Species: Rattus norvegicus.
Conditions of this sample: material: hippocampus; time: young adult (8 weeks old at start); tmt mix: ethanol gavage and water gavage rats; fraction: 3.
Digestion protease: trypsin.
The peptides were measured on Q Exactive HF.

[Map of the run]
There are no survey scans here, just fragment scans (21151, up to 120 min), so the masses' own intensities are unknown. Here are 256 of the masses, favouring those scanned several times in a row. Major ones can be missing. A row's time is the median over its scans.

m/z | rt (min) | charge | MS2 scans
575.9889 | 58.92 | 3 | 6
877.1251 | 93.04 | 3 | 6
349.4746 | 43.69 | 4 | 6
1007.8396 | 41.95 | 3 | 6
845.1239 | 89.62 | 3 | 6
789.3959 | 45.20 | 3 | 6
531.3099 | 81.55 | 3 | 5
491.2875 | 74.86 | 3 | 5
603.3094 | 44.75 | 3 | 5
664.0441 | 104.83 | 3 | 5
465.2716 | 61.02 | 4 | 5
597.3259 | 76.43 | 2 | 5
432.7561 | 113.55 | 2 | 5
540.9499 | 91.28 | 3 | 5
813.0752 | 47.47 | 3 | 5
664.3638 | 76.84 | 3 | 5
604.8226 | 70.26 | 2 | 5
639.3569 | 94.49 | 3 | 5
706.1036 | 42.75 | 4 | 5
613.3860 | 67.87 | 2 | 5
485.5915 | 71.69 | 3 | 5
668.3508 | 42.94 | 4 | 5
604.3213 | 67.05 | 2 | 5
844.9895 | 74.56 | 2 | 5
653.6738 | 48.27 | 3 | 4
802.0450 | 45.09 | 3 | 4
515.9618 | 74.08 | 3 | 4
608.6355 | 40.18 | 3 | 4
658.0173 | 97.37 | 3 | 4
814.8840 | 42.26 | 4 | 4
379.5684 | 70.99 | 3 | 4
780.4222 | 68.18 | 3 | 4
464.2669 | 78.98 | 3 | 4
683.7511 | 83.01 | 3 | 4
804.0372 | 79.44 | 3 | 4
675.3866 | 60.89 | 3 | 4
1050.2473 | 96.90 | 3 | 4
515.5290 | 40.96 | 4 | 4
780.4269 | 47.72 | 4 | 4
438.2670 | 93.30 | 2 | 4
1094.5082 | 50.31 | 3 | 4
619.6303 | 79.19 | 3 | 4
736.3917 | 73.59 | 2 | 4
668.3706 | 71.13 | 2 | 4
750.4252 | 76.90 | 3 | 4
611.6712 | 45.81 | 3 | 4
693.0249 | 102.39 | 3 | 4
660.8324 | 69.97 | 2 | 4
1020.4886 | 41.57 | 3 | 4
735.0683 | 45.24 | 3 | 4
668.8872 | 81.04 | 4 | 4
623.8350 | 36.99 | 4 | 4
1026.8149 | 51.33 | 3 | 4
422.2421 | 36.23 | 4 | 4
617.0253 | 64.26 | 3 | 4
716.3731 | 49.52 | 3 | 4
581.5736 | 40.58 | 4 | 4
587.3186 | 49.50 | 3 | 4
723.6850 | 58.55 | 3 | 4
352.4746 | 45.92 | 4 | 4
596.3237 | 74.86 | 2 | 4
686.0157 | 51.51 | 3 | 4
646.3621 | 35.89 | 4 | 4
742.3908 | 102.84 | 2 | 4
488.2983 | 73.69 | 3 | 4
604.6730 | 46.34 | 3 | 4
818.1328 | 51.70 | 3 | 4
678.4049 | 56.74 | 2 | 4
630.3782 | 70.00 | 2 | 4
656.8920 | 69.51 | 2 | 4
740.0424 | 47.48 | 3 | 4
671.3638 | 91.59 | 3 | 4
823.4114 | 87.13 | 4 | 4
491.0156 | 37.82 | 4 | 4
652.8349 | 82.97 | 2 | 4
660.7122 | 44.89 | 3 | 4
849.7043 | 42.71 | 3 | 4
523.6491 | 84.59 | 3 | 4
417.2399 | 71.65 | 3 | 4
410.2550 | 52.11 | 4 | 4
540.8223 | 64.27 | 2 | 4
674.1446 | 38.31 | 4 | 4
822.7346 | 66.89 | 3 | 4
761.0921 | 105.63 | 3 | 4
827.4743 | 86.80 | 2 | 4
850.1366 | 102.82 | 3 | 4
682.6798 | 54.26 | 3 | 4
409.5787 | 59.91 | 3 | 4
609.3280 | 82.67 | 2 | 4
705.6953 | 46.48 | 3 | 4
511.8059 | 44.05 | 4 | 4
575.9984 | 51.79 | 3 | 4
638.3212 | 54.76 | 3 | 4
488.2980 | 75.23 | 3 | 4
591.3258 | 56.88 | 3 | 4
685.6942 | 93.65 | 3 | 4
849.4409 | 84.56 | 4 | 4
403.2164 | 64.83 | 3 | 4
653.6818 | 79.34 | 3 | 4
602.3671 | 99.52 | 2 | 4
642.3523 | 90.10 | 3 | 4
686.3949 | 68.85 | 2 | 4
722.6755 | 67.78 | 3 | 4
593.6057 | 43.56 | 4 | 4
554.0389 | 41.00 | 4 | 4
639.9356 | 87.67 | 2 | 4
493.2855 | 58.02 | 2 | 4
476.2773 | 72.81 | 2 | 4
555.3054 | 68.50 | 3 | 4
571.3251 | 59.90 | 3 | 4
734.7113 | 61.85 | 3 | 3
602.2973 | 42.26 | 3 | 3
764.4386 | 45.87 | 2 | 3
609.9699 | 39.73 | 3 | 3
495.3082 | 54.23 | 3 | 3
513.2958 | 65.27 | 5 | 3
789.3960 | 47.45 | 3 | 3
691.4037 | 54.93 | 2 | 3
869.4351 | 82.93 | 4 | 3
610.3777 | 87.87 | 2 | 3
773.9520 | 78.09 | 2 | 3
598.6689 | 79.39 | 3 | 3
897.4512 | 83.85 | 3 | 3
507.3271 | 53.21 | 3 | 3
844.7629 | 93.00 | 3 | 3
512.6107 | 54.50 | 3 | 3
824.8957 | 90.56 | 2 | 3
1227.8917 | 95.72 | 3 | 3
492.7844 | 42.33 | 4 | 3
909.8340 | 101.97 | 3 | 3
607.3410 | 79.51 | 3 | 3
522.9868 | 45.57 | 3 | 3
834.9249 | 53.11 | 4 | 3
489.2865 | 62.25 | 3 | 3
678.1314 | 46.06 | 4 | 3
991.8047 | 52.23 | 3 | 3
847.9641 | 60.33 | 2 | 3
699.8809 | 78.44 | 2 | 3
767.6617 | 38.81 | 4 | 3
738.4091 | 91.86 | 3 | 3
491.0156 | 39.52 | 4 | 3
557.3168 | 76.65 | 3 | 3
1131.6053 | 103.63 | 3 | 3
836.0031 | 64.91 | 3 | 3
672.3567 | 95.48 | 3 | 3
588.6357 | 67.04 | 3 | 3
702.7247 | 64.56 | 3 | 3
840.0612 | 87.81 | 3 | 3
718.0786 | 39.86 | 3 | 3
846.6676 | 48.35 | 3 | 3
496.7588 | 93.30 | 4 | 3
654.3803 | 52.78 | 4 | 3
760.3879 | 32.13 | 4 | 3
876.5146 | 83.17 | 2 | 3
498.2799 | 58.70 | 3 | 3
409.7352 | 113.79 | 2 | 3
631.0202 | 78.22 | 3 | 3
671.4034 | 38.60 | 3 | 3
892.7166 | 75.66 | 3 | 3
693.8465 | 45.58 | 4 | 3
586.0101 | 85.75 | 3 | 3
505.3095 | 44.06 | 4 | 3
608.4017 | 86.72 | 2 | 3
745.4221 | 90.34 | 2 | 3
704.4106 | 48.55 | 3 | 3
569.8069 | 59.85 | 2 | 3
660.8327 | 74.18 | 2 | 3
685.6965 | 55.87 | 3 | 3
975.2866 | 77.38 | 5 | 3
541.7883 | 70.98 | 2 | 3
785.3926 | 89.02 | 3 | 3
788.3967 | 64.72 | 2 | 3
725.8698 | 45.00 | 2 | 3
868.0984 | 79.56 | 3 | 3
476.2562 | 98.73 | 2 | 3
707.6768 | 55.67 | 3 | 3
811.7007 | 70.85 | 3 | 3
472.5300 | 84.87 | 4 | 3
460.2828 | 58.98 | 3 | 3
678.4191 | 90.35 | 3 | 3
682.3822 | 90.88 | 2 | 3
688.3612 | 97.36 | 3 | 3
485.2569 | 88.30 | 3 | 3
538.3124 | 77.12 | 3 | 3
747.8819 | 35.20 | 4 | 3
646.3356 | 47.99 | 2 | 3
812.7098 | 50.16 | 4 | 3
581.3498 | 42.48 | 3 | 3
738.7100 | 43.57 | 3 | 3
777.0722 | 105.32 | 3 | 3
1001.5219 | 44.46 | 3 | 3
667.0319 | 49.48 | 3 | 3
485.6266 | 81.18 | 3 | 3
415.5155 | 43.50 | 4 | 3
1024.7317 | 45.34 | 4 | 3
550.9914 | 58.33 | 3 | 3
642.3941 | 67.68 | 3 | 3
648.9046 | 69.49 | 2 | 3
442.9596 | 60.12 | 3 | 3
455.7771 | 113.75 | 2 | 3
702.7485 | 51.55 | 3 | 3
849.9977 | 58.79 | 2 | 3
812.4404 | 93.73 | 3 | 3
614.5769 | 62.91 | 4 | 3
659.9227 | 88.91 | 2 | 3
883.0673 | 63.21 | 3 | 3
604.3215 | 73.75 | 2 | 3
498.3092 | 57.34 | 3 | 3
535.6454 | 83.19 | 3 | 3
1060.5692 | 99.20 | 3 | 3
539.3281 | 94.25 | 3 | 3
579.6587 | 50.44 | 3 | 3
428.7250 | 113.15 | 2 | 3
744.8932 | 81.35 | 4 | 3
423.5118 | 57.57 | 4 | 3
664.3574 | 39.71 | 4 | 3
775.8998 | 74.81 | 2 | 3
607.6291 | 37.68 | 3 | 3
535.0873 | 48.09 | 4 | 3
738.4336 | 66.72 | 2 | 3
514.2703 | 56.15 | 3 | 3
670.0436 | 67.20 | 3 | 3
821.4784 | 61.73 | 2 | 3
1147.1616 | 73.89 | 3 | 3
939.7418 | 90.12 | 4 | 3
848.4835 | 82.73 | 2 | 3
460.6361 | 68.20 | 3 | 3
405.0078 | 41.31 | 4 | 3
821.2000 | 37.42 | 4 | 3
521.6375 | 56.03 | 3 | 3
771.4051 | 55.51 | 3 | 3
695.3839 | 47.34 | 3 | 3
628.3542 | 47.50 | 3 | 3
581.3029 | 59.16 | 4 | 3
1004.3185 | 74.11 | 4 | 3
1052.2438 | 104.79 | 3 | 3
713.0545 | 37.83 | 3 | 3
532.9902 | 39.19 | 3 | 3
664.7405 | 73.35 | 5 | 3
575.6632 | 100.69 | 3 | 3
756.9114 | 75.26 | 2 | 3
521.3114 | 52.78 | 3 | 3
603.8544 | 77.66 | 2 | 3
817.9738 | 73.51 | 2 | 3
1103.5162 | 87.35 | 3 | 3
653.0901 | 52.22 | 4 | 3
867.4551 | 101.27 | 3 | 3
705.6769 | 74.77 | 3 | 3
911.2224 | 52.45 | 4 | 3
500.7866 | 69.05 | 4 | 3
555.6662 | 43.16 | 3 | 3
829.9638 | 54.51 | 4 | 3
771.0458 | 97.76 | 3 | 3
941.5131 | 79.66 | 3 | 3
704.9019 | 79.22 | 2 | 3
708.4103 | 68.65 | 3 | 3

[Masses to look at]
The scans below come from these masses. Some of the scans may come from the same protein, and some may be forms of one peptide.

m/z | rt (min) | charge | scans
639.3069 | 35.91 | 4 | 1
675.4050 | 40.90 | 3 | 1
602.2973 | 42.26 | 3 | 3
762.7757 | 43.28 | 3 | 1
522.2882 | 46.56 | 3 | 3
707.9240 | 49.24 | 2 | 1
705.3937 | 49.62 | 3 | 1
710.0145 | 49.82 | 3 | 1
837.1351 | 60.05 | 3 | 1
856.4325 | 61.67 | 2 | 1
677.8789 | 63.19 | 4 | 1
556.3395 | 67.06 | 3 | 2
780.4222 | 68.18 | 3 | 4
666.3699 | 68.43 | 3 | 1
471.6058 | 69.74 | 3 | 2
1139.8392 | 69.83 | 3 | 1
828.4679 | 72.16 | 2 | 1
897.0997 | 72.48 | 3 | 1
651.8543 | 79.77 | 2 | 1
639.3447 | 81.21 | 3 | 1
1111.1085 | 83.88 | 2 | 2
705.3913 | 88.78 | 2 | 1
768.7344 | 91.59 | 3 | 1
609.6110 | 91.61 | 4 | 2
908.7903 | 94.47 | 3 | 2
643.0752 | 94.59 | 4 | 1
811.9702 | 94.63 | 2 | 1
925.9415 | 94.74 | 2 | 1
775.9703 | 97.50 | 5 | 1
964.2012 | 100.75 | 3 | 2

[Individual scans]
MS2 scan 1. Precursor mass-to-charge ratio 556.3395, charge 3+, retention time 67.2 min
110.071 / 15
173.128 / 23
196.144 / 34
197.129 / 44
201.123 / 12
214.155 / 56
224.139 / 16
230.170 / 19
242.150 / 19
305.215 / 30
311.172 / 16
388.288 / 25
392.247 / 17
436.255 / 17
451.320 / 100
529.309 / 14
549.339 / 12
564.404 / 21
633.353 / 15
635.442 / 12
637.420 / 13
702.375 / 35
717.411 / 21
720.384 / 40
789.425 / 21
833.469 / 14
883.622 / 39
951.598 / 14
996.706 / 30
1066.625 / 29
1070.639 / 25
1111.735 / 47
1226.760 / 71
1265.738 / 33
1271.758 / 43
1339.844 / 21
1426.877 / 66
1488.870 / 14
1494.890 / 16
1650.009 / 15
Likeliest peptide: [TMTpro]-AEQSLQAAIK[TMTpro] (high)
Source protein: Signal peptide, CUB and EGF-like domain-containing protein 1 (Scube1, F1M987)
Interpreted peaks:
y1 451.320
b4 720.384
b4-H2O 702.375
tag ion 305.215
y2 564.404
b3 633.353
b5 833.469
y3 635.442

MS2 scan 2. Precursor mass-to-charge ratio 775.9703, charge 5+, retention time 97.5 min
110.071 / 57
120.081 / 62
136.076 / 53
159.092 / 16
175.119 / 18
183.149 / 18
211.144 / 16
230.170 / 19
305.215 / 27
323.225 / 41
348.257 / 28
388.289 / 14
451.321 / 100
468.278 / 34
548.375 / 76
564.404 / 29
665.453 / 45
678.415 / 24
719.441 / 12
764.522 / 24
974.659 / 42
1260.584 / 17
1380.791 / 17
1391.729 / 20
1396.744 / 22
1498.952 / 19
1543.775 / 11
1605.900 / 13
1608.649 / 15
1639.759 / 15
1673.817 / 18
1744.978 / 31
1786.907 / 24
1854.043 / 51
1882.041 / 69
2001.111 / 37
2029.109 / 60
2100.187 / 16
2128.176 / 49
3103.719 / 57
Likeliest peptide: unassigned

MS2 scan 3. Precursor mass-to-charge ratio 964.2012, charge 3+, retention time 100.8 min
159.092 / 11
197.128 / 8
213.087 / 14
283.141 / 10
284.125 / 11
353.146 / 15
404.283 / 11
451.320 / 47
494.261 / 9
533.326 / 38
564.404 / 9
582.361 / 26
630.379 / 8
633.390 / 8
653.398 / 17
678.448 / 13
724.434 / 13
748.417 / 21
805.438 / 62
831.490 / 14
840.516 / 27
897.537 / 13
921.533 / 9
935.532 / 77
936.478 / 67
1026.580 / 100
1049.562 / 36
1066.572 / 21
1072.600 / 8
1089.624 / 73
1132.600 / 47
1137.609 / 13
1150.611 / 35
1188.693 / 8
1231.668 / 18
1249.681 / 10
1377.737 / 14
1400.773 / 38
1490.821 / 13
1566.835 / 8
Likeliest peptide: [TMTpro]-TNLDGMITVQLPDVPANENIK[TMTpro] (very high)
Source protein: protein-tyrosine-phosphatase (Ptprd, A0ABK0LD14)
Interpreted peaks:
y7 1089.624
b6 936.478
b5 805.438
y1 451.320
b8-H2O 1132.600
y10 1400.773
b7 1049.562
b8 1150.611
b4 748.417
b9-H2O 1231.668
internal PD 213.087
b10 1377.737
y3 678.448
b11 1490.821
internal PAN 283.141
b9 1249.681
y5 921.533
y2 564.404
y7-NH3 1072.600
internal VP 197.128
y8 1188.693
b3 633.390
Probable second peptide in the scan: [TMTpro]-VEPPLGEPEGSLGWAMPNAAMK[TMTpro] (3+), giving b2 533.326, y2 582.361, b3 630.379, y3 653.398, y4 724.434, b5 840.516, b6 897.537, y6 935.532, b7 1026.580, y7 1066.572, y8 1137.609, b13 1566.835

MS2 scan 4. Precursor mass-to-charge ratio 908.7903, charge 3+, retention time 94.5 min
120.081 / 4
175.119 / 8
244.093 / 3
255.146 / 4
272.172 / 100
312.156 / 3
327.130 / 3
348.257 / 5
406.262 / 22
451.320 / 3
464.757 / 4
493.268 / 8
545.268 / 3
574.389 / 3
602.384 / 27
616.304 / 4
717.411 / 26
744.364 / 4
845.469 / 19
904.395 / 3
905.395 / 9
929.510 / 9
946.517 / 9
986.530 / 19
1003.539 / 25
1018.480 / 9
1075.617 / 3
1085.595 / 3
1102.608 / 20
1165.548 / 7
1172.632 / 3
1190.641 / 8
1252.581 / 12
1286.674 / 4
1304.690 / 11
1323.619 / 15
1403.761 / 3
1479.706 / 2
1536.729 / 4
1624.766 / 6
Likeliest peptide: [TMTpro]-TPVDQTGVSGGVASFIC[Carbamidomethyl]QATGDPR (very high)
Source protein: protein-tyrosine-phosphatase (Ptprd, A0ABK0LD14)
Interpreted peaks:
y2 272.172
b3 602.384
b4 717.411
b7 1003.539
b1 406.262
b8 1102.608
b5 845.469
b6 946.517
y1 175.119
imm F 120.081
y7 744.364
y6 616.304
y2-NH3 255.146
internal DQ 244.093
y5 545.268
y8 904.395
a3 574.389
internal PVD 312.156

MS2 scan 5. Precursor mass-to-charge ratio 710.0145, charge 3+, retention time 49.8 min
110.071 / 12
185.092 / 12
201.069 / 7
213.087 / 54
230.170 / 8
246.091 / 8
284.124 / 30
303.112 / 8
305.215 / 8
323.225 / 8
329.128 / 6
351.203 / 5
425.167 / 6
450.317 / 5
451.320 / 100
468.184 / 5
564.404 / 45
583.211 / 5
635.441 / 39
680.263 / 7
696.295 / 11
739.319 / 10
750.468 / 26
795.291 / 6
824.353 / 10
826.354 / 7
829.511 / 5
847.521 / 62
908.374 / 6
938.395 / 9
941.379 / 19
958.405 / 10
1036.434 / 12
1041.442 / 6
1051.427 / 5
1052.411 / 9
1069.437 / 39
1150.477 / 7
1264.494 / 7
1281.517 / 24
Likeliest peptide: MNGALDHSDQPDPDAIK[TMTpro] (very high)
Source protein: CUGBP, Elav-like family member 2 (Celf2, Z4YNP1)
Interpreted peaks:
y1 451.320
y5 847.521
internal PD 213.087
y2 564.404
y3 635.441
b10 1069.437
internal PDA 284.124
y4 750.468
b12 1281.517
b9 941.379
internal PD-CO 185.092
imm H 110.071
b7 739.319
b10-NH3 1052.411
b2 246.091
tag ion 305.215
b3 303.112
b12-NH3 1264.494
b8 826.354
internal PDPD 425.167
a10 1041.442
b10-H2O 1051.427
y5-H2O 829.511
internal HSDQ 468.184

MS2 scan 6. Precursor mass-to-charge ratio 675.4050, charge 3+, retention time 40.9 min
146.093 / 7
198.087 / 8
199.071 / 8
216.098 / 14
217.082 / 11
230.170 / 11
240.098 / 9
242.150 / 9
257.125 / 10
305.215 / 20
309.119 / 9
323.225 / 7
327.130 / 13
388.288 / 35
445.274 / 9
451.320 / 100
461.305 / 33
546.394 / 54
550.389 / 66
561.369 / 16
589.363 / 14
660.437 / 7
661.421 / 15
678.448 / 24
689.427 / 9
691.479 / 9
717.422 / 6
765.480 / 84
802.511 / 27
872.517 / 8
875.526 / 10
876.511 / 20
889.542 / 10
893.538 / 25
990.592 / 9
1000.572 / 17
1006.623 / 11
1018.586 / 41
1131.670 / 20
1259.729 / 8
Likeliest peptide: LK[TMTpro]QQSELQSQVK[TMTpro] (very high)
Source protein: Lasp-2 (Nebl, A6JM82)
Interpreted peaks:
y1 451.320
y4 765.480
y2 550.389
b2 546.394
b6 1018.586
b4 802.511
y5 893.538
y3 678.448
tag ion 305.215
y5-NH3 876.511
b7 1131.670
b6-H2O 1000.572
internal K[TMTpro]Q 561.369
y3-NH3 661.421
internal QS 216.098
internal SE 217.082
y6 1006.623
b5 889.542
y5-H2O 875.526
internal QQ 257.125
internal LQ 242.150
a6 990.592
internal K[TMTpro]QQ 689.427
b5++ 445.274
b5-NH3 872.517
internal SE-H2O 199.071
b8 1259.729
internal QS-H2O 198.087
y3-H2O 660.437

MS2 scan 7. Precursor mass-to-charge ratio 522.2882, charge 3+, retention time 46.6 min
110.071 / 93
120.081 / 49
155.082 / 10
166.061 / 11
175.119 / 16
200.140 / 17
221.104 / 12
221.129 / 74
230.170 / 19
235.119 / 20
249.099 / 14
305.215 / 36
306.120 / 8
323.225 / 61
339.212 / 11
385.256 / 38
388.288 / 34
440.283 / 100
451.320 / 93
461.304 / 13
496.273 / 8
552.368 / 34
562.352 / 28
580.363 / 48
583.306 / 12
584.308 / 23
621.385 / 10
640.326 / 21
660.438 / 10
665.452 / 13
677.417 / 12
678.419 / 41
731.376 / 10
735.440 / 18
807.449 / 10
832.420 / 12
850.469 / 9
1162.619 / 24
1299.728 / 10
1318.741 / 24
Likeliest peptide: [TMTpro]-TFYDGPEK[TMTpro] (high)
Source protein: NADH dehydrogenase [ubiquinone] 1 beta subcomplex subunit 5, mitochondrial (Ndufb5, D4A565)
Interpreted peaks:
y1 451.320
imm F 120.081
y2 580.363
tag ion 305.215
y2-H2O 562.352
y3 677.417
y3++ 339.212

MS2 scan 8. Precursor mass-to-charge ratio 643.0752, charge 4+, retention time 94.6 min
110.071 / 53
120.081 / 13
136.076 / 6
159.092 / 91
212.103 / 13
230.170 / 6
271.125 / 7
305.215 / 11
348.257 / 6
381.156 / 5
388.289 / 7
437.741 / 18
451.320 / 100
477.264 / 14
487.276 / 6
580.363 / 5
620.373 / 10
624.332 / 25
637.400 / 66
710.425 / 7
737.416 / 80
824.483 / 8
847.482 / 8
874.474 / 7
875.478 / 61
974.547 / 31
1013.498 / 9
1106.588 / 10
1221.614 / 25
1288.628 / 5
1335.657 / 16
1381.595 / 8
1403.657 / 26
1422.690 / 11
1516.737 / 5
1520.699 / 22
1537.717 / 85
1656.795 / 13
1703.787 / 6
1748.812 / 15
Likeliest peptide: [TMTpro]-GDFIHVMDNSDPNWWK[TMTpro] (high)
Source protein: Growth factor receptor-bound protein 2 (Grb2, P62994)
Interpreted peaks:
y1 451.320
imm W 159.092
b4 737.416
y2 637.400
imm H 110.071
b10-NH3 1403.657
b3 624.332
b5++ 437.741
b2 477.264
internal PN 212.103
imm F 120.081
tag ion 305.215
y2-NH3 620.373
b5 874.474
b6++ 487.276

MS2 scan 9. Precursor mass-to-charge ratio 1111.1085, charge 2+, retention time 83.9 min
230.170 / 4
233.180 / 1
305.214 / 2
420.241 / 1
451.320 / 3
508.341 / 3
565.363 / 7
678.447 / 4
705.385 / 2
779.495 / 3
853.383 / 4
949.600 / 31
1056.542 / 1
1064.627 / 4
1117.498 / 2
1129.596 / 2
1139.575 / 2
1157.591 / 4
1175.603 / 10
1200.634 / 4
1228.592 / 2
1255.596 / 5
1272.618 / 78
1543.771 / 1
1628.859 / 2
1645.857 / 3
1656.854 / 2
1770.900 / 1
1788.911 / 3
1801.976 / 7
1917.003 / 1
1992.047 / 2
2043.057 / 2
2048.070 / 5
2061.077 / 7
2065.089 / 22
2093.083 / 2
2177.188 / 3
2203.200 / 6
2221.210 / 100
Likeliest peptide: [TMTpro]-DREGFFTN[Deamidated]GLTLGGK[TMTpro] (very high)
Source protein: Profilin-2 (Pfn2, Q9EPC6)
Interpreted peaks:
precursor 2221.210
b8 1272.618
y7 949.600
y3 565.363
y14 1801.976
b8-NH3 1255.596
y8 1064.627
b7 1157.591
y4 678.447
y5 779.495
y2 508.341
y1 451.320
a7 1129.596
tag ion 305.214
y13-NH3 1628.859
b3 705.385
b12 1656.854
b7-H2O 1139.575
b11 1543.771
b1 420.241
b6 1056.542
b14 1770.900

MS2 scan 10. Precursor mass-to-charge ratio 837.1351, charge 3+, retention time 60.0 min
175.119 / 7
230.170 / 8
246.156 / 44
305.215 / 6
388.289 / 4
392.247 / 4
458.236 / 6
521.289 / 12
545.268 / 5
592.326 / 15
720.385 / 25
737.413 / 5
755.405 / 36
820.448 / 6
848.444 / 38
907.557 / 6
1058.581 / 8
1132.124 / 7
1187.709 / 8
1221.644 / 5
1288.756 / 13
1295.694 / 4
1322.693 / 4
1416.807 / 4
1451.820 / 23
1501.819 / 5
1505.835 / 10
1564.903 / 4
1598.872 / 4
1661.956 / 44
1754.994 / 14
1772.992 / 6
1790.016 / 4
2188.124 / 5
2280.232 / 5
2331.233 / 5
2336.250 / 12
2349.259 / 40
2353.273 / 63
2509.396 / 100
Likeliest peptide: [TMTpro]-SEAQQPIYTK[TMTpro]PLSPDAR (very high)
Source protein: LIM domain and actin-binding protein 1 (Lima1, F1LR10)
Interpreted peaks:
precursor 2509.396
y12 1661.956
y2 246.156
b5 848.444
y7 755.405
b4 720.385
y10 1451.820
b3 592.326
b10 1754.994
y9 1288.756
b2 521.289
b7 1058.581
y8 1187.709
y1 175.119
tag ion 305.215
y13-NH3 1772.992
y4 458.236
internal PIYTK[TMTpro] 907.557
a5 820.448
y5 545.268
b8 1221.644
y13 1790.016
b1 392.247
y11 1564.903
b9 1322.693

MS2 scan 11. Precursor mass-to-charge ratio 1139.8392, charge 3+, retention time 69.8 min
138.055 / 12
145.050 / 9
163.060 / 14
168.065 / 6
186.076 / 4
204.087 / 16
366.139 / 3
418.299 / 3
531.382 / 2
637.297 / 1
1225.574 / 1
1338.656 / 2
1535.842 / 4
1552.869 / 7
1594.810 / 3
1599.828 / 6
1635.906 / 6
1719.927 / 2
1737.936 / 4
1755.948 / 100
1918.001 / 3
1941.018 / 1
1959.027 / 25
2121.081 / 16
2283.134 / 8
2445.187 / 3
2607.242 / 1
Likeliest peptide: [TMTpro]-LIASN[Glycan:HexNAc2Hex9]ITETMR (high)
Source protein: NPC intracellular cholesterol transporter 1 (Npc1, G3V7K5)
Interpreted peaks:
Y1 1755.948
Y2 1959.027
HexNAc oxonium 204.087
Y3 2121.081
HexNAc fragment oxonium 138.055
Y4 2283.134
Y0 1552.869
HexNAc-2H2O oxonium 168.065
HexNAc-H2O oxonium 186.076
HexHexNAc oxonium 366.139
Y5 2445.187
b1 418.299
b2 531.382
y5 637.297

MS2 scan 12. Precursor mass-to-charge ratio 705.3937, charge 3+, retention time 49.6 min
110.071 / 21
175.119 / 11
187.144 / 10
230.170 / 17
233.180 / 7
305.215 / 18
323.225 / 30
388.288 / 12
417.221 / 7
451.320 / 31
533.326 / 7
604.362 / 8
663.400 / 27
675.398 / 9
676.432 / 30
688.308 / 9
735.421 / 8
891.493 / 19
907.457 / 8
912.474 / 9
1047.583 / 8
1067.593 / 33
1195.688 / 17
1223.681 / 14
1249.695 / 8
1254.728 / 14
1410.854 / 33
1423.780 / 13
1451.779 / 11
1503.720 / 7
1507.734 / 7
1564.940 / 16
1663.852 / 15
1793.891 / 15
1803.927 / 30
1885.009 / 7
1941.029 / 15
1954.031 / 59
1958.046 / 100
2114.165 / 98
Likeliest peptide: [TMTpro]-SHLGRPDGVPMPDK[TMTpro] (low)
Source protein: Phosphoglycerate kinase 1 (Pgk1, P16617), if the peptide is right
Interpreted peaks:
precursor 2114.165
b7 1067.593
y1 451.320
y3 663.400
imm H 110.071
y5 891.493
tag ion 305.215
a9 1195.688
b13 1663.852
b9 1223.681
a11 1423.780
b11 1451.779
y7 1047.583

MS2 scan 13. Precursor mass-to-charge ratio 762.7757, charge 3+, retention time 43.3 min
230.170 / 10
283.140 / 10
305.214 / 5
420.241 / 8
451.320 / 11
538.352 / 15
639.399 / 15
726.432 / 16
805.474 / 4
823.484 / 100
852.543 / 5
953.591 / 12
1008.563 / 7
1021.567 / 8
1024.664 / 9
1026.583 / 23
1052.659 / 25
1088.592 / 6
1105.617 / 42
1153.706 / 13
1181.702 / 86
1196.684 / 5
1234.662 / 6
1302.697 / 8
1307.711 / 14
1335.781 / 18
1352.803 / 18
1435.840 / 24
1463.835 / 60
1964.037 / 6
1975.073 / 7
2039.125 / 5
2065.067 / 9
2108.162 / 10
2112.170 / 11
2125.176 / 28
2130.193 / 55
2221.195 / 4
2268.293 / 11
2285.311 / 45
Likeliest peptide: [TMTpro]-DK[TMTpro]TVEPGQPSTSK[TMTpro] (very high)
Source protein: Apoptosis, caspase activation inhibitor (Predicted), isoform CRA_a (Aven, A6HP55)
Interpreted peaks:
y5 823.484
b5 1181.702
b8 1463.835
y8 1105.617
b4 1052.659
a8 1435.840
b7 1335.781
y4 726.432
y2 538.352
y3 639.399
a5 1153.706
b3 953.591
y1 451.320
internal PGQ 283.140
a4 1024.664
b1 420.241
y7 1008.563
y9 1234.662
y8-NH3 1088.592
tag ion 305.214
b2 852.543
y5-H2O 805.474

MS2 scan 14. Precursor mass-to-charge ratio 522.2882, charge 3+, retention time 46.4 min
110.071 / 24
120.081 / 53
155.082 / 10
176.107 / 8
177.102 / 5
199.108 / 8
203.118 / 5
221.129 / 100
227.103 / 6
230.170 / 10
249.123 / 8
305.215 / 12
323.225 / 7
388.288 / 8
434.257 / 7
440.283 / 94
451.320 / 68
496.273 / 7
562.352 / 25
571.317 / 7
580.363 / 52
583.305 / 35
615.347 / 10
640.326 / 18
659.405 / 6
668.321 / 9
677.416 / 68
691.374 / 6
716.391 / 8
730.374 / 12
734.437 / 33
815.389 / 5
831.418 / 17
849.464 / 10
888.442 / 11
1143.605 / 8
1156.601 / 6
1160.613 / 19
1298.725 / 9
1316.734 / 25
The same precursor as scan 7 and at about the same time. The peaks in common include that scan's y1, y2 and y3.
Likeliest peptide: [TMTpro]-TFYDGPEK[TMTpro] (very high)
Source protein: NADH dehydrogenase [ubiquinone] 1 beta subcomplex subunit 5, mitochondrial (Ndufb5, D4A565)
Interpreted peaks:
y3 677.416
y1 451.320
imm F 120.081
y2 580.363
y4 734.437
y2-H2O 562.352
b4 831.418
tag ion 305.215
b5 888.442
y5 849.464
internal GP 155.082
b3 716.391
internal PE-CO 199.108
y3-H2O 659.405
internal PE 227.103

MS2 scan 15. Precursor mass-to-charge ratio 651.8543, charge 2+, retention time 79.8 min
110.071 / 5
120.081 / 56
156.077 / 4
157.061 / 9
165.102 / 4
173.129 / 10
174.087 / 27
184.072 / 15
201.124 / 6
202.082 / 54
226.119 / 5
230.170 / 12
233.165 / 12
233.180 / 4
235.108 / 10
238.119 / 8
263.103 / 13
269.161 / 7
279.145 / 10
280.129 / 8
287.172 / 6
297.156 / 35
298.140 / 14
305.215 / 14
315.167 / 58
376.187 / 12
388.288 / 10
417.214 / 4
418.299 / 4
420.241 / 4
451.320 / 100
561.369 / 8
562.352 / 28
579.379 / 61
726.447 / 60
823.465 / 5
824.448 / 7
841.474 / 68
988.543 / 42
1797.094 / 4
Likeliest peptide: NSLFDFQK[TMTpro] (very high)
Source protein: Fibrinogen alpha chain (Fga, P06399)
Interpreted peaks:
y1 451.320
y4 841.474
y2 579.379
y3 726.447
b3 315.167
imm F 120.081
b2 202.082
y5 988.543
b3-H2O 297.156
y2-NH3 562.352
a2 174.087
b2-H2O 184.072
b3-NH3 298.140
tag ion 305.215
internal FD 263.103
internal LFD 376.187
internal SL-CO 173.129
internal FD-CO 235.108
y2-H2O 561.369
y4-NH3 824.448
internal SL 201.124
a3 287.172
y4-H2O 823.465

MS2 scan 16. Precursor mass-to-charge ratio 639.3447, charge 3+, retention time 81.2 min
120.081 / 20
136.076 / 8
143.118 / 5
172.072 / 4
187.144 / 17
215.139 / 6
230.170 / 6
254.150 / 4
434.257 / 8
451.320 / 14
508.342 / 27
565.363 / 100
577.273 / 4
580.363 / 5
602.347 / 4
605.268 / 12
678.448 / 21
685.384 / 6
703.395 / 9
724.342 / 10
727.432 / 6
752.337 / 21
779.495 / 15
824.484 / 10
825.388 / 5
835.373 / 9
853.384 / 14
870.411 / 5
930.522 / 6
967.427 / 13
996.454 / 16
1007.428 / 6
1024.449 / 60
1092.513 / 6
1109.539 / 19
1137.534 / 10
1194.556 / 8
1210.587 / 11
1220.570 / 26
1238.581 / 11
Relative to scan 9, this peptide measures about 305.19 Da lighter. The peaks in common include scan 9's y1, y2, y3, y4 and y5. Moved by the same mass: scan 9's b8 to 967.427, b11 to 1238.581.
Likeliest peptide: DREGFFTNGLTLGGK[TMTpro] (very high)
Source protein: Profilin-2 (Pfn2, Q9EPC6)
Interpreted peaks:
y3 565.363
b9 1024.449
y2 508.342
b11-H2O 1220.570
y4 678.448
b6 752.337
imm F 120.081
a10 1109.539
internal LT-CO 187.144
a9 996.454
y5 779.495
y1 451.320
b7 853.384
b8 967.427
b5 605.268
b11 1238.581
a11 1210.587
a6 724.342
b10 1137.534
b7-H2O 835.373
b9-NH3 1007.428
internal LT 215.139
a7 825.388
a5 577.273
internal NG 172.072

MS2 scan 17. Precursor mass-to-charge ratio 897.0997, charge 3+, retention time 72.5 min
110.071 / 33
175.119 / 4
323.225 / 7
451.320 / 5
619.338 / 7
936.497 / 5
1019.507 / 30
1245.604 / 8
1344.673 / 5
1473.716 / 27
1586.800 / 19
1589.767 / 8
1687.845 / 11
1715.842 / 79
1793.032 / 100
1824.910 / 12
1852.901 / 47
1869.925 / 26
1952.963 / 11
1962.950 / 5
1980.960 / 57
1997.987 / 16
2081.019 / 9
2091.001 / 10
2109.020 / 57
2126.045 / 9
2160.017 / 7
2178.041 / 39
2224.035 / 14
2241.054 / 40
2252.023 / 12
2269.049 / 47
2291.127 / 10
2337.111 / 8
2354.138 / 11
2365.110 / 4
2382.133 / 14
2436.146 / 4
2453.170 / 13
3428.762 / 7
Likeliest peptide: [TMTpro]-QGEERDPEVELEHQQC[Carbamidomethyl]LAAF (very high)
Source protein: N-alpha-acetyltransferase 35, NatC auxiliary subunit (Naa35, Q6DKG0)
Interpreted peaks:
b12 1715.842
b15 2109.020
b14 1980.960
b13 1852.901
b16 2269.049
a16 2241.054
imm H 110.071
b6 1019.507
b10 1473.716
b11 1586.800
b17 2382.133
b18 2453.170
b16-NH3 2252.023
a13 1824.910
a12 1687.845
a14 1952.963
a17 2354.138
b15-H2O 2091.001
a15 2081.019
b8 1245.604
b3 619.338
b9 1344.673
b14-H2O 1962.950
b17-NH3 2365.110
b18-NH3 2436.146

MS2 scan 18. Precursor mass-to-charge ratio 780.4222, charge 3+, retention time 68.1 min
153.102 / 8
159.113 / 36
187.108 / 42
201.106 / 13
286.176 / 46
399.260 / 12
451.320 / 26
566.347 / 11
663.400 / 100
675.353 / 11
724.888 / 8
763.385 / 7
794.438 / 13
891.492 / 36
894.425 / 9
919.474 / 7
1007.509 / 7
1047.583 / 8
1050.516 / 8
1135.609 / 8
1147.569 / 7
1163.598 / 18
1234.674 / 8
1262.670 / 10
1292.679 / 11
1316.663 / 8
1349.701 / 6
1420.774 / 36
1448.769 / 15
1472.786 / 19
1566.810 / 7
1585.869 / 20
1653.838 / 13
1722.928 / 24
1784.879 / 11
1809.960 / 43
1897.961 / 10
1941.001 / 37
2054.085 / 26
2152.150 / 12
Likeliest peptide: SVVLMSHLGRPDGVPMPDK[TMTpro] (very high)
Source protein: Phosphoglycerate kinase 1 (Pgk1, P16617)
Interpreted peaks:
y3 663.400
b3 286.176
y14 1809.960
b2 187.108
y15 1941.001
y5 891.492
a14 1420.774
a2 159.113
y16 2054.085
y1 451.320
y13 1722.928
y12 1585.869
y11 1472.786
b14 1448.769
y4 794.438
b4 399.260
b13++ 675.353
y2 566.347
b12 1292.679
y7 1047.583
b14++ 724.888
b13 1349.701

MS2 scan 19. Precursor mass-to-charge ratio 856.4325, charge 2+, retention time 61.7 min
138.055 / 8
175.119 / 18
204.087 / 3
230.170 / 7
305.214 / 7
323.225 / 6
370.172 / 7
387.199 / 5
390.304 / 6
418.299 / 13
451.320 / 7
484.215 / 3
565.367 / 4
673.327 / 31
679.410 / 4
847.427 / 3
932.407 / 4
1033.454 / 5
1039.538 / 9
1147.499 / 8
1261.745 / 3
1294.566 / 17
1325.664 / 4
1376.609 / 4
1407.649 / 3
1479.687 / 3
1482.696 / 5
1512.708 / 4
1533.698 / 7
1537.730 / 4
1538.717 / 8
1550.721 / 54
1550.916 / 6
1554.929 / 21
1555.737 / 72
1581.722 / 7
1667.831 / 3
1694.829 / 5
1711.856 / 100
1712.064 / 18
Likeliest peptide: [TMTpro]-LFNTSGDATNPDR (very high)
Source protein: Ubiquitin carboxyl-terminal hydrolase 12 (Usp12, D0RB01)
Interpreted peaks:
precursor 1711.856
y6 673.327
y1 175.119
y12 1294.566
b1 418.299
b7 1039.538
y11 1147.499
tag ion 305.214
y3-NH3 370.172
a1 390.304
y10 1033.454
y3 387.199
b2 565.367
y9 932.407
b3 679.410
b10 1325.664
y4-NH3 484.215
precursor-H2O++ 847.427

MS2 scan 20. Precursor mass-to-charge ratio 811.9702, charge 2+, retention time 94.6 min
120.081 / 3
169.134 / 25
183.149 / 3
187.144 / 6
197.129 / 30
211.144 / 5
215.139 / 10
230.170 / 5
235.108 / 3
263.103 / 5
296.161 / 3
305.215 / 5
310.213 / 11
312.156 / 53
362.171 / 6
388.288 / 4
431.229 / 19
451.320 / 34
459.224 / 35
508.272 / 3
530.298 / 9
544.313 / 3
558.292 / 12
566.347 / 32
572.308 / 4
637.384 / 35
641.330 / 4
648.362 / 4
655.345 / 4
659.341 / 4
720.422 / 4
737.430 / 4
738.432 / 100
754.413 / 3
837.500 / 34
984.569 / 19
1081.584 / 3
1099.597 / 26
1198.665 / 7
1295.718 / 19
Likeliest peptide: ITLPVDFVTADK[TMTpro] (very high)
Source protein: Phosphoglycerate kinase 1 (Pgk1, P16617)
Interpreted peaks:
y4 738.432
internal PVD 312.156
internal PVDF 459.224
y3 637.384
y5 837.500
y1 451.320
y2 566.347
b2-H2O 197.129
y7 1099.597
y6 984.569
y9 1295.718
internal PVDFV 558.292
b3-H2O 310.213
b2 215.139
y8 1198.665
internal VDF 362.171
a2 187.144
tag ion 305.215
internal DF 263.103
internal LP 211.144
y9++ 648.362
y4-H2O 720.422
internal PVDFVT 659.341
imm F 120.081
internal LP-CO 183.149
y7-H2O 1081.584
internal DF-CO 235.108

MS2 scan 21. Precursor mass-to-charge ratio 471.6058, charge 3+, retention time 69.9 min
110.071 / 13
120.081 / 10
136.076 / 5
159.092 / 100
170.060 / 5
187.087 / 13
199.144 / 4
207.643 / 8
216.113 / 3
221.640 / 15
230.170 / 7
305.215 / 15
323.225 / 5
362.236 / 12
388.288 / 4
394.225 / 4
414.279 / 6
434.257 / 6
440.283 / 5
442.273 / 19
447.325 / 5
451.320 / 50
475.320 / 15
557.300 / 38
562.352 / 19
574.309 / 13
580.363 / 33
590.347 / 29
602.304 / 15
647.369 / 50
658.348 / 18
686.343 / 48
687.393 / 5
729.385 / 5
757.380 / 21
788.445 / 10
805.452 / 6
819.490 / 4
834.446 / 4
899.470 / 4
Likeliest peptide: [TMTpro]-GLDGWEK[TMTpro] (very high)
Source protein: Adenylosuccinate synthetase isozyme 2 (Adss2, A6JGD7)
Interpreted peaks:
imm W 159.092
y1 451.320
b4 647.369
y2 580.363
b3 590.347
a3 562.352
b2 475.320
tag ion 305.215
b1 362.236
y4-H2O 805.452
a2 447.325

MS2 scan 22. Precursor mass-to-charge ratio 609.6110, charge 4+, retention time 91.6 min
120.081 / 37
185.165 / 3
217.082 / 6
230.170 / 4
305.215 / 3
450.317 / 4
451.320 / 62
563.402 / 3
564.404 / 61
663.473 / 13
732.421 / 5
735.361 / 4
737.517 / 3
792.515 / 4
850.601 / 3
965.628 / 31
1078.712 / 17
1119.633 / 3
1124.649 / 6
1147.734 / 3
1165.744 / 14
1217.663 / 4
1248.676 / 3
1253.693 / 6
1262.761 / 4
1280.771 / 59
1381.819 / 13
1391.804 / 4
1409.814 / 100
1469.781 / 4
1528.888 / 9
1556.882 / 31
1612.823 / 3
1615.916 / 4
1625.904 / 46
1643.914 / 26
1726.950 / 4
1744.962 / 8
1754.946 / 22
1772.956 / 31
Likeliest peptide: [TMTpro]-K[TMTpro]LDISDEFSEVIK[TMTpro] (very high)
Source protein: EH domain-containing protein 3 (Ehd3, Q8R491) (or a close relative)
Interpreted peaks:
b7 1409.814
y1 451.320
y2 564.404
b6 1280.771
b9-H2O 1625.904
imm F 120.081
b10 1772.956
b8 1556.882
b3 965.628
b9 1643.914
b10-H2O 1754.946
b4 1078.712
b5 1165.744
y3 663.473
a7 1381.819
a8 1528.888
a10 1744.962
internal SE 217.082
y4 792.515
b7-H2O 1391.804
a9 1615.916
b6-H2O 1262.761
b1 737.517
b5-H2O 1147.734
b2 850.601
tag ion 305.215

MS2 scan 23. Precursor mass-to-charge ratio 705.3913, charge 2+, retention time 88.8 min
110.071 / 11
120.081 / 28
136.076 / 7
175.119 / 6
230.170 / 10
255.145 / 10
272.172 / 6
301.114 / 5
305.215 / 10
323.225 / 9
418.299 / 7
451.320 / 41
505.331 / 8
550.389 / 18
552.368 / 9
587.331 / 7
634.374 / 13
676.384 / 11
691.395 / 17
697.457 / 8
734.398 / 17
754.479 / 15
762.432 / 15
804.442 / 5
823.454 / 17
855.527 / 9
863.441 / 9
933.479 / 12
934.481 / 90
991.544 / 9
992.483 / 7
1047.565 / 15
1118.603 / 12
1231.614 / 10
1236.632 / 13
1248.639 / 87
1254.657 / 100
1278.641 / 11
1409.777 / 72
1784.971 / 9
Likeliest peptide: [TMTpro]-LEEFPAFPR (very high)
Source protein: Sorting nexin-15 (Snx15, Q4V896)
Interpreted peaks:
precursor 1409.777
imm F 120.081
b4 823.454
y6 734.398
b3 676.384
y2-NH3 255.145
tag ion 305.215
y7 863.441
b6 991.544
y5 587.331
y8 992.483
b1 418.299
y2 272.172
y1 175.119

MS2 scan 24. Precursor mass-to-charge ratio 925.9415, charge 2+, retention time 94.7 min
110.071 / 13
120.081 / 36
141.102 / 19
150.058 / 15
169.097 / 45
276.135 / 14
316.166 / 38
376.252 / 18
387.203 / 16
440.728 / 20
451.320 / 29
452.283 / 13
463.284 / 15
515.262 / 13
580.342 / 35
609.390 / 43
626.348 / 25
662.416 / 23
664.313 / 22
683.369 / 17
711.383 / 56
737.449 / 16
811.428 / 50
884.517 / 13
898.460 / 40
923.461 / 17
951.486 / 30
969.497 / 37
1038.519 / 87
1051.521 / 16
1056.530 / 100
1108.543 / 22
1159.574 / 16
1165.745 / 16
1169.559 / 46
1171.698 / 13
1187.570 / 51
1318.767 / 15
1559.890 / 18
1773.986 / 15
Likeliest peptide: [TMTpro]-ASYGQSASMPAFAGAM (very high)
Source protein: Pcyox1l protein (Pcyox1l, B5DEI0)
Interpreted peaks:
b8 1056.530
b8-H2O 1038.519
b9 1187.570
b5 811.428
b9-H2O 1169.559
internal PA 169.097
b6 898.460
internal PAF 316.166
b7 969.497
imm F 120.081
b7-H2O 951.486
b3 626.348
y7 664.313
internal PA-CO 141.102
b1 376.252
b4 683.369
a9 1159.574
internal PAFA 387.203
y1 150.058
b2 463.284
internal FAG 276.135
internal PAFAGA 515.262

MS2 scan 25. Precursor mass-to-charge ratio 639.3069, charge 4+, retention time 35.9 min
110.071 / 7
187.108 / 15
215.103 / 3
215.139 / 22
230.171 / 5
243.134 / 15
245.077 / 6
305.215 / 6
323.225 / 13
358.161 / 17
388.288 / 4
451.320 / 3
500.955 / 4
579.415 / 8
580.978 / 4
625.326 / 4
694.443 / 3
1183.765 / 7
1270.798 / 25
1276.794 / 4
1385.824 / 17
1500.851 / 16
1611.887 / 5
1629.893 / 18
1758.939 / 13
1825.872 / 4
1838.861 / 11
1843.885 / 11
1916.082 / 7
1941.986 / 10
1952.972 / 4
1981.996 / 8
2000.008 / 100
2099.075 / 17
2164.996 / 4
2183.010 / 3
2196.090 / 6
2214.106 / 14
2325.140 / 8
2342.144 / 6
Likeliest peptide: not identified

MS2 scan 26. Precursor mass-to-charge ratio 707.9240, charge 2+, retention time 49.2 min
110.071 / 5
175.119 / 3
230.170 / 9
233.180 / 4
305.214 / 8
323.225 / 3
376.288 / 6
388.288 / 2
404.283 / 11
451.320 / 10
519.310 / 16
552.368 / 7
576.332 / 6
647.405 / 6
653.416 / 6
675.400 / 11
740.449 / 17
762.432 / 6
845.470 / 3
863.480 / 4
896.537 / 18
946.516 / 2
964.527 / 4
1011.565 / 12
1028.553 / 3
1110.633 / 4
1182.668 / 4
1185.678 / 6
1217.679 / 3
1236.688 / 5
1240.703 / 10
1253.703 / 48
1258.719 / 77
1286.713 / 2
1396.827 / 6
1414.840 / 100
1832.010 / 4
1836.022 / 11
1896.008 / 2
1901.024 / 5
Likeliest peptide: [TMTpro]-VDGVSTTK[TMTpro] (very high)
Source protein: Eukaryotic translation initiation factor 4B (Eif4b, Q5RKG9)
Interpreted peaks:
precursor 1414.840
y6 896.537
y4 740.449
b2 519.310
y7 1011.565
b1 404.283
b4 675.400
y1 451.320
tag ion 305.214
y2 552.368
a4 647.405
y3 653.416
a1 376.288
b3 576.332
b5 762.432
b7 964.527
b6 863.480
b6-H2O 845.470
b7-H2O 946.516

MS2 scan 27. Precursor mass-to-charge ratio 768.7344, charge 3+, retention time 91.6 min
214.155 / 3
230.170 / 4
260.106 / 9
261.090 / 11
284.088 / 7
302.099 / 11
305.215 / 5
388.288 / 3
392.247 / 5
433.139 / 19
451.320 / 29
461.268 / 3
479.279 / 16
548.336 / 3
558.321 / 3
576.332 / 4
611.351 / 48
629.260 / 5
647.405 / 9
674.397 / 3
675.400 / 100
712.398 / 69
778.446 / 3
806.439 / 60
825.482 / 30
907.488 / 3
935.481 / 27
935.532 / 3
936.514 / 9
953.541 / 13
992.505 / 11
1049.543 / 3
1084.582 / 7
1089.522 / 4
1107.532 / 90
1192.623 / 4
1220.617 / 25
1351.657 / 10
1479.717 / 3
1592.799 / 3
Likeliest peptide: [TMTpro]-SSPVMEGDLMQLTC[Carbamidomethyl]K[TMTpro] (very high)
Source protein: Cell adhesion molecule 2 (Cadm2, Q1WIM2)
Interpreted peaks:
b4 675.400
b8 1107.532
y3 712.398
b5 806.439
y2 611.351
y4 825.482
y1 451.320
b6 935.481
b9 1220.617
internal MEGD 433.139
b2 479.279
y5 953.541
internal EGD 302.099
internal ME 261.090
b7 992.505
b10 1351.657
internal MQ 260.106
a4 647.405
y5-NH3 936.514
y6 1084.582
internal EGD-H2O 284.088
b1 392.247
tag ion 305.215
internal PVMEGD 629.260
b8-H2O 1089.522
b3 576.332
a9 1192.623
a3 548.336
b12 1592.799
b2-H2O 461.268
y5-H2O 935.532
a6 907.488
a5 778.446
b3-H2O 558.321
b11 1479.717

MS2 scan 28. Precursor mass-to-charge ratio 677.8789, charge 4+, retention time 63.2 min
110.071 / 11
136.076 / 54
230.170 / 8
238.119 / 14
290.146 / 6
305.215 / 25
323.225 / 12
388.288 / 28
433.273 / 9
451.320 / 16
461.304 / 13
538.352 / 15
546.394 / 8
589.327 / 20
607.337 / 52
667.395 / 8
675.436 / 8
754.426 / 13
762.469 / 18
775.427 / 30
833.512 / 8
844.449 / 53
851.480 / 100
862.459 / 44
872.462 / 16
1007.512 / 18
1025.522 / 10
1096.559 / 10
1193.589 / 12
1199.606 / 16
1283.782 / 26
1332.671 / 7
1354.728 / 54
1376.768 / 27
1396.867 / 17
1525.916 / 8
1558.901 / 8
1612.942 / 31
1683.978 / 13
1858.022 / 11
Likeliest peptide: [TMTpro]-QSSPASYASELK[TMTpro]PSESK[TMTpro] (very high)
Source protein: LIM domain and actin-binding protein 1 (Lima1, F1LR10)
Interpreted peaks:
y5 851.480
imm Y 136.076
b6-H2O 844.449
b3 607.337
b6 862.459
y9 1612.942
b5 775.427
y6 1283.782
tag ion 305.215
b3-H2O 589.327
internal SELK[TMTpro] 762.469
b7-H2O 1007.512
y7 1396.867
y1 451.320
y2 538.352
y4 754.426
y10 1683.978
b12 1858.022
b7 1025.522
b8 1096.559
b1 433.273
y8 1525.916
internal LK[TMTpro] 546.394
internal ELK[TMTpro] 675.436
y3 667.395

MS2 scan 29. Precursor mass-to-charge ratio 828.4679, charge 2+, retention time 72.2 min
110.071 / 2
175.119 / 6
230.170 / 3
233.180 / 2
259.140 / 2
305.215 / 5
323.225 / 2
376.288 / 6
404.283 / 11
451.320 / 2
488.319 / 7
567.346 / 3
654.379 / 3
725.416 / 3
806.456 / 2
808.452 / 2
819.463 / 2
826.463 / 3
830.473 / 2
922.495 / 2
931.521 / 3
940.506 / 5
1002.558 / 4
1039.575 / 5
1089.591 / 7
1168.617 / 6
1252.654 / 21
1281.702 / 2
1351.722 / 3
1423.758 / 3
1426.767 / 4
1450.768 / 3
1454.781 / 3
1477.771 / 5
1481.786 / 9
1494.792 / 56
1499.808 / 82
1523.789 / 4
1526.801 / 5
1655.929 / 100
Likeliest peptide: [TMTpro]-VYSATNVELVTR (very high)
Source protein: Ankyrin repeat domain 13 family, member D (Predicted) (Ankrd13d, A6HYX0)
Interpreted peaks:
precursor 1655.929
y11 1252.654
b1 404.283
y10 1089.591
y4 488.319
b8 1168.617
y1 175.119
a1 376.288
b6 940.506
b7 1039.575
tag ion 305.215
y9 1002.558
b2 567.346
b5 826.463
b4 725.416
y8 931.521
b3 654.379
b5-H2O 808.452
b6-H2O 922.495
precursor-H2O++ 819.463
y2-NH3 259.140
b9 1281.702
y7 830.473

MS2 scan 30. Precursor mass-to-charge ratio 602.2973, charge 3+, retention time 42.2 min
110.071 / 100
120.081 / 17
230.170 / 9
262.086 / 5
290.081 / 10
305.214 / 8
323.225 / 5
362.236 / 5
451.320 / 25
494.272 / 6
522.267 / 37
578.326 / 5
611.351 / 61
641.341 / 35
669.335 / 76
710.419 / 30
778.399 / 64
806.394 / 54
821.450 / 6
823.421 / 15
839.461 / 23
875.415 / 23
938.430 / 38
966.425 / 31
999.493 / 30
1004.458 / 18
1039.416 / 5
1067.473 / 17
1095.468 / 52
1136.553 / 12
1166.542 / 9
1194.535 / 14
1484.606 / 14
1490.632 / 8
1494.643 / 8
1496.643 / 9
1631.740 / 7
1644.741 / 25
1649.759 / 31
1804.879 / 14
Likeliest peptide: [TMTpro]-GC[Carbamidomethyl]FHC[Carbamidomethyl]EVC[Carbamidomethyl]K[TMTpro] (very high)
Source protein: Lasp-2 (Nebl, A6JM82)
Interpreted peaks:
imm H 110.071
b3 669.335
a4 778.399
y2 611.351
b4 806.394
b6 1095.468
a5 938.430
b2 522.267
a3 641.341
b5 966.425
y3 710.419
y5 999.493
y1 451.320
y4 839.461
imm F 120.081
a6 1067.473
b7 1194.535
precursor 1804.879
y6 1136.553
internal C[Carbamidomethyl]E 290.081
a7 1166.542
tag ion 305.214
y4-H2O 821.450
a2 494.272
internal C[Carbamidomethyl]E-CO 262.086
b1 362.236

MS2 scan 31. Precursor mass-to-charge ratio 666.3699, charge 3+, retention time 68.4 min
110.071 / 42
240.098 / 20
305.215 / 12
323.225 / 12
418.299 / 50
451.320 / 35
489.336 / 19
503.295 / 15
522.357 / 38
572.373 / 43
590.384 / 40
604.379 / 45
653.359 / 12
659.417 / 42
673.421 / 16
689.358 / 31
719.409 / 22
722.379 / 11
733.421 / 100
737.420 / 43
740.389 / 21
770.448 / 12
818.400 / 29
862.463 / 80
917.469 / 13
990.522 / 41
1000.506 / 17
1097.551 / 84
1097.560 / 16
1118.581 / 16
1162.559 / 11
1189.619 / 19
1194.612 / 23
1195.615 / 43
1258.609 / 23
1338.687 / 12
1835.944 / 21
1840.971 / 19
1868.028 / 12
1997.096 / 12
Likeliest peptide: [TMTpro]-SNFSLEDIQHAK[TMTpro] (very high)
Source protein: 3-keto-steroid reductase/17-beta-hydroxysteroid dehydrogenase 7 (Hsd17b7, Q62904)
Interpreted peaks:
b7 1097.551
imm H 110.071
y3 659.417
y2 522.357
y1 451.320
b4 740.389
y4-NH3 770.448
b9 1338.687
b3 653.359
precursor 1997.096
tag ion 305.215
b4-H2O 722.379
Probable second peptide in the scan: [TMTpro]-LATM[Oxidation]PPM[Oxidation]VEGEGLASR (3+), giving b2 489.336, y5 503.295, b3 590.384, y7 689.358, b4 737.420, y8 818.400, y9 917.469, y12 1258.609

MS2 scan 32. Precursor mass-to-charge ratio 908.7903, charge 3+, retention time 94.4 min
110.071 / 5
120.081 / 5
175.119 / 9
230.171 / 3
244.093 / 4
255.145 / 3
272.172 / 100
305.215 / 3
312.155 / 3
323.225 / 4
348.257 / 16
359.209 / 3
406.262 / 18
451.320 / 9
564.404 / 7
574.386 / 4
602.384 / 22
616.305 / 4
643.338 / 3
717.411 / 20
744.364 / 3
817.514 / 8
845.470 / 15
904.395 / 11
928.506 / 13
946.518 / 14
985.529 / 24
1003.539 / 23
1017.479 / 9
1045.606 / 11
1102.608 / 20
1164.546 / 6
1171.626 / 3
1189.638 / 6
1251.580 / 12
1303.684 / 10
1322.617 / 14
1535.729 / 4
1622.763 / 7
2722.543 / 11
Same precursor as scan 4 and at about the same time. Recurring here: that scan's b6, b7, b8, y1, y2, y6, y7 and y8.
Likeliest peptide: [TMTpro]-TPVDQTGVSGGVASFIC[Carbamidomethyl]QATGDPR (very high)
Source protein: protein-tyrosine-phosphatase (Ptprd, A0ABK0LD14)
Interpreted peaks:
y2 272.172
b7-H2O 985.529
b7 1003.539
b3 602.384
b4 717.411
b8 1102.608
b1 406.262
b5 845.470
b6 946.518
y12 1322.617
b6-H2O 928.506
y11 1251.580
y8 904.395
b11 1303.684
y1 175.119
y9 1017.479
y16 1622.763
y10 1164.546
b9 1189.638
imm F 120.081
y15 1535.729
a3 574.386
internal DQ 244.093
y6 616.305
y7 744.364
b9-H2O 1171.626
y2-NH3 255.145
tag ion 305.215
internal PVD 312.155

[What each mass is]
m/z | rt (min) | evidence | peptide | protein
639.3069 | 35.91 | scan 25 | not assigned | -
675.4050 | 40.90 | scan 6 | LK[TMTpro]QQSELQSQVK[TMTpro] | Nebl
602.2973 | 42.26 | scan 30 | [TMTpro]-GC[Carbamidomethyl]FHC[Carbamidomethyl]EVC[Carbamidomethyl]K[TMTpro] | Nebl
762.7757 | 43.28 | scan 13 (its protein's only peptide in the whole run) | [TMTpro]-DK[TMTpro]TVEPGQPSTSK[TMTpro] | Aven (rests on one peptide)
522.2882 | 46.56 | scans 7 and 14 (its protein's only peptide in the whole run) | [TMTpro]-TFYDGPEK[TMTpro] | Ndufb5 (rests on one peptide)
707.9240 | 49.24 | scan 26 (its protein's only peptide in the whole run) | [TMTpro]-VDGVSTTK[TMTpro] | Eif4b (rests on one peptide)
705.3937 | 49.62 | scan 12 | [TMTpro]-SHLGRPDGVPMPDK[TMTpro] (uncertain) | Pgk1, if the peptide is right
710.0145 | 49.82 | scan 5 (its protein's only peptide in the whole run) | MNGALDHSDQPDPDAIK[TMTpro] | Celf2 (rests on one peptide)
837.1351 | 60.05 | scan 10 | [TMTpro]-SEAQQPIYTK[TMTpro]PLSPDAR | Lima1
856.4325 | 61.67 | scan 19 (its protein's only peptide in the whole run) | [TMTpro]-LFNTSGDATNPDR | Usp12 (rests on one peptide)
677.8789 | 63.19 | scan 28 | [TMTpro]-QSSPASYASELK[TMTpro]PSESK[TMTpro] | Lima1
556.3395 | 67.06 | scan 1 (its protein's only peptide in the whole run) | [TMTpro]-AEQSLQAAIK[TMTpro] | Scube1 (rests on one peptide)
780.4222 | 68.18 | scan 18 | SVVLMSHLGRPDGVPMPDK[TMTpro] | Pgk1
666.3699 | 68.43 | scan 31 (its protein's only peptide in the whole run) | [TMTpro]-SNFSLEDIQHAK[TMTpro] | Hsd17b7 (rests on one peptide)
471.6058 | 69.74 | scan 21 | [TMTpro]-GLDGWEK[TMTpro] | Adss2
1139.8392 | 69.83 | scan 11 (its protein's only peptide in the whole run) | [TMTpro]-LIASN[Glycan:HexNAc2Hex9]ITETMR | Npc1 (rests on one peptide)
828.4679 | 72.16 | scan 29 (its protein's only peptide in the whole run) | [TMTpro]-VYSATNVELVTR | Ankrd13d (rests on one peptide)
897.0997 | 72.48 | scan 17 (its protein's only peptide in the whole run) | [TMTpro]-QGEERDPEVELEHQQC[Carbamidomethyl]LAAF | Naa35 (rests on one peptide)
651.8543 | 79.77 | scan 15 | NSLFDFQK[TMTpro] | Fga
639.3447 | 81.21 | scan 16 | DREGFFTNGLTLGGK[TMTpro] | Pfn2
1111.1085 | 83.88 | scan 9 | [TMTpro]-DREGFFTN[Deamidated]GLTLGGK[TMTpro] | Pfn2
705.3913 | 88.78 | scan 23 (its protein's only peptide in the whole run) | [TMTpro]-LEEFPAFPR | Snx15 (rests on one peptide)
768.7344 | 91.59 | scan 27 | [TMTpro]-SSPVMEGDLMQLTC[Carbamidomethyl]K[TMTpro] | Cadm2
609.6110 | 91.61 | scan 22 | [TMTpro]-K[TMTpro]LDISDEFSEVIK[TMTpro] | Ehd3 (or a close relative)
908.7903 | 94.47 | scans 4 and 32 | [TMTpro]-TPVDQTGVSGGVASFIC[Carbamidomethyl]QATGDPR | Ptprd
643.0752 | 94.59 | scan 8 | [TMTpro]-GDFIHVMDNSDPNWWK[TMTpro] | Grb2
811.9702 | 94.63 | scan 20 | ITLPVDFVTADK[TMTpro] | Pgk1
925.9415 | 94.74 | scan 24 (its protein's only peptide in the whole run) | [TMTpro]-ASYGQSASMPAFAGAM | Pcyox1l (rests on one peptide)
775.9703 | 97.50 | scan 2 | not assigned | -
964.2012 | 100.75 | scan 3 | [TMTpro]-TNLDGMITVQLPDVPANENIK[TMTpro] | Ptprd

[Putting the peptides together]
- Scans 3, 4 and 32: 2 peptides of protein-tyrosine-phosphatase (Ptprd, A0ABK0LD14). These scans cover residues 36-59 and 1121-1141 of its 1929 residues.
- Scans 6 and 30: 2 peptides of Lasp-2 (Nebl, A6JM82). These scans cover residues 28-36 and 74-85 of its 270 residues.
- Scans 10 and 28: 2 peptides of LIM domain and actin-binding protein 1 (Lima1, F1LR10). These scans cover residues 281-297 and 348-364 of its 755 residues.
- Scans 18 and 20: 2 peptides of Phosphoglycerate kinase 1 (Pgk1, P16617). These scans cover residues 57-75 and 280-291 of its 417 residues. Scan 12 may belong here too.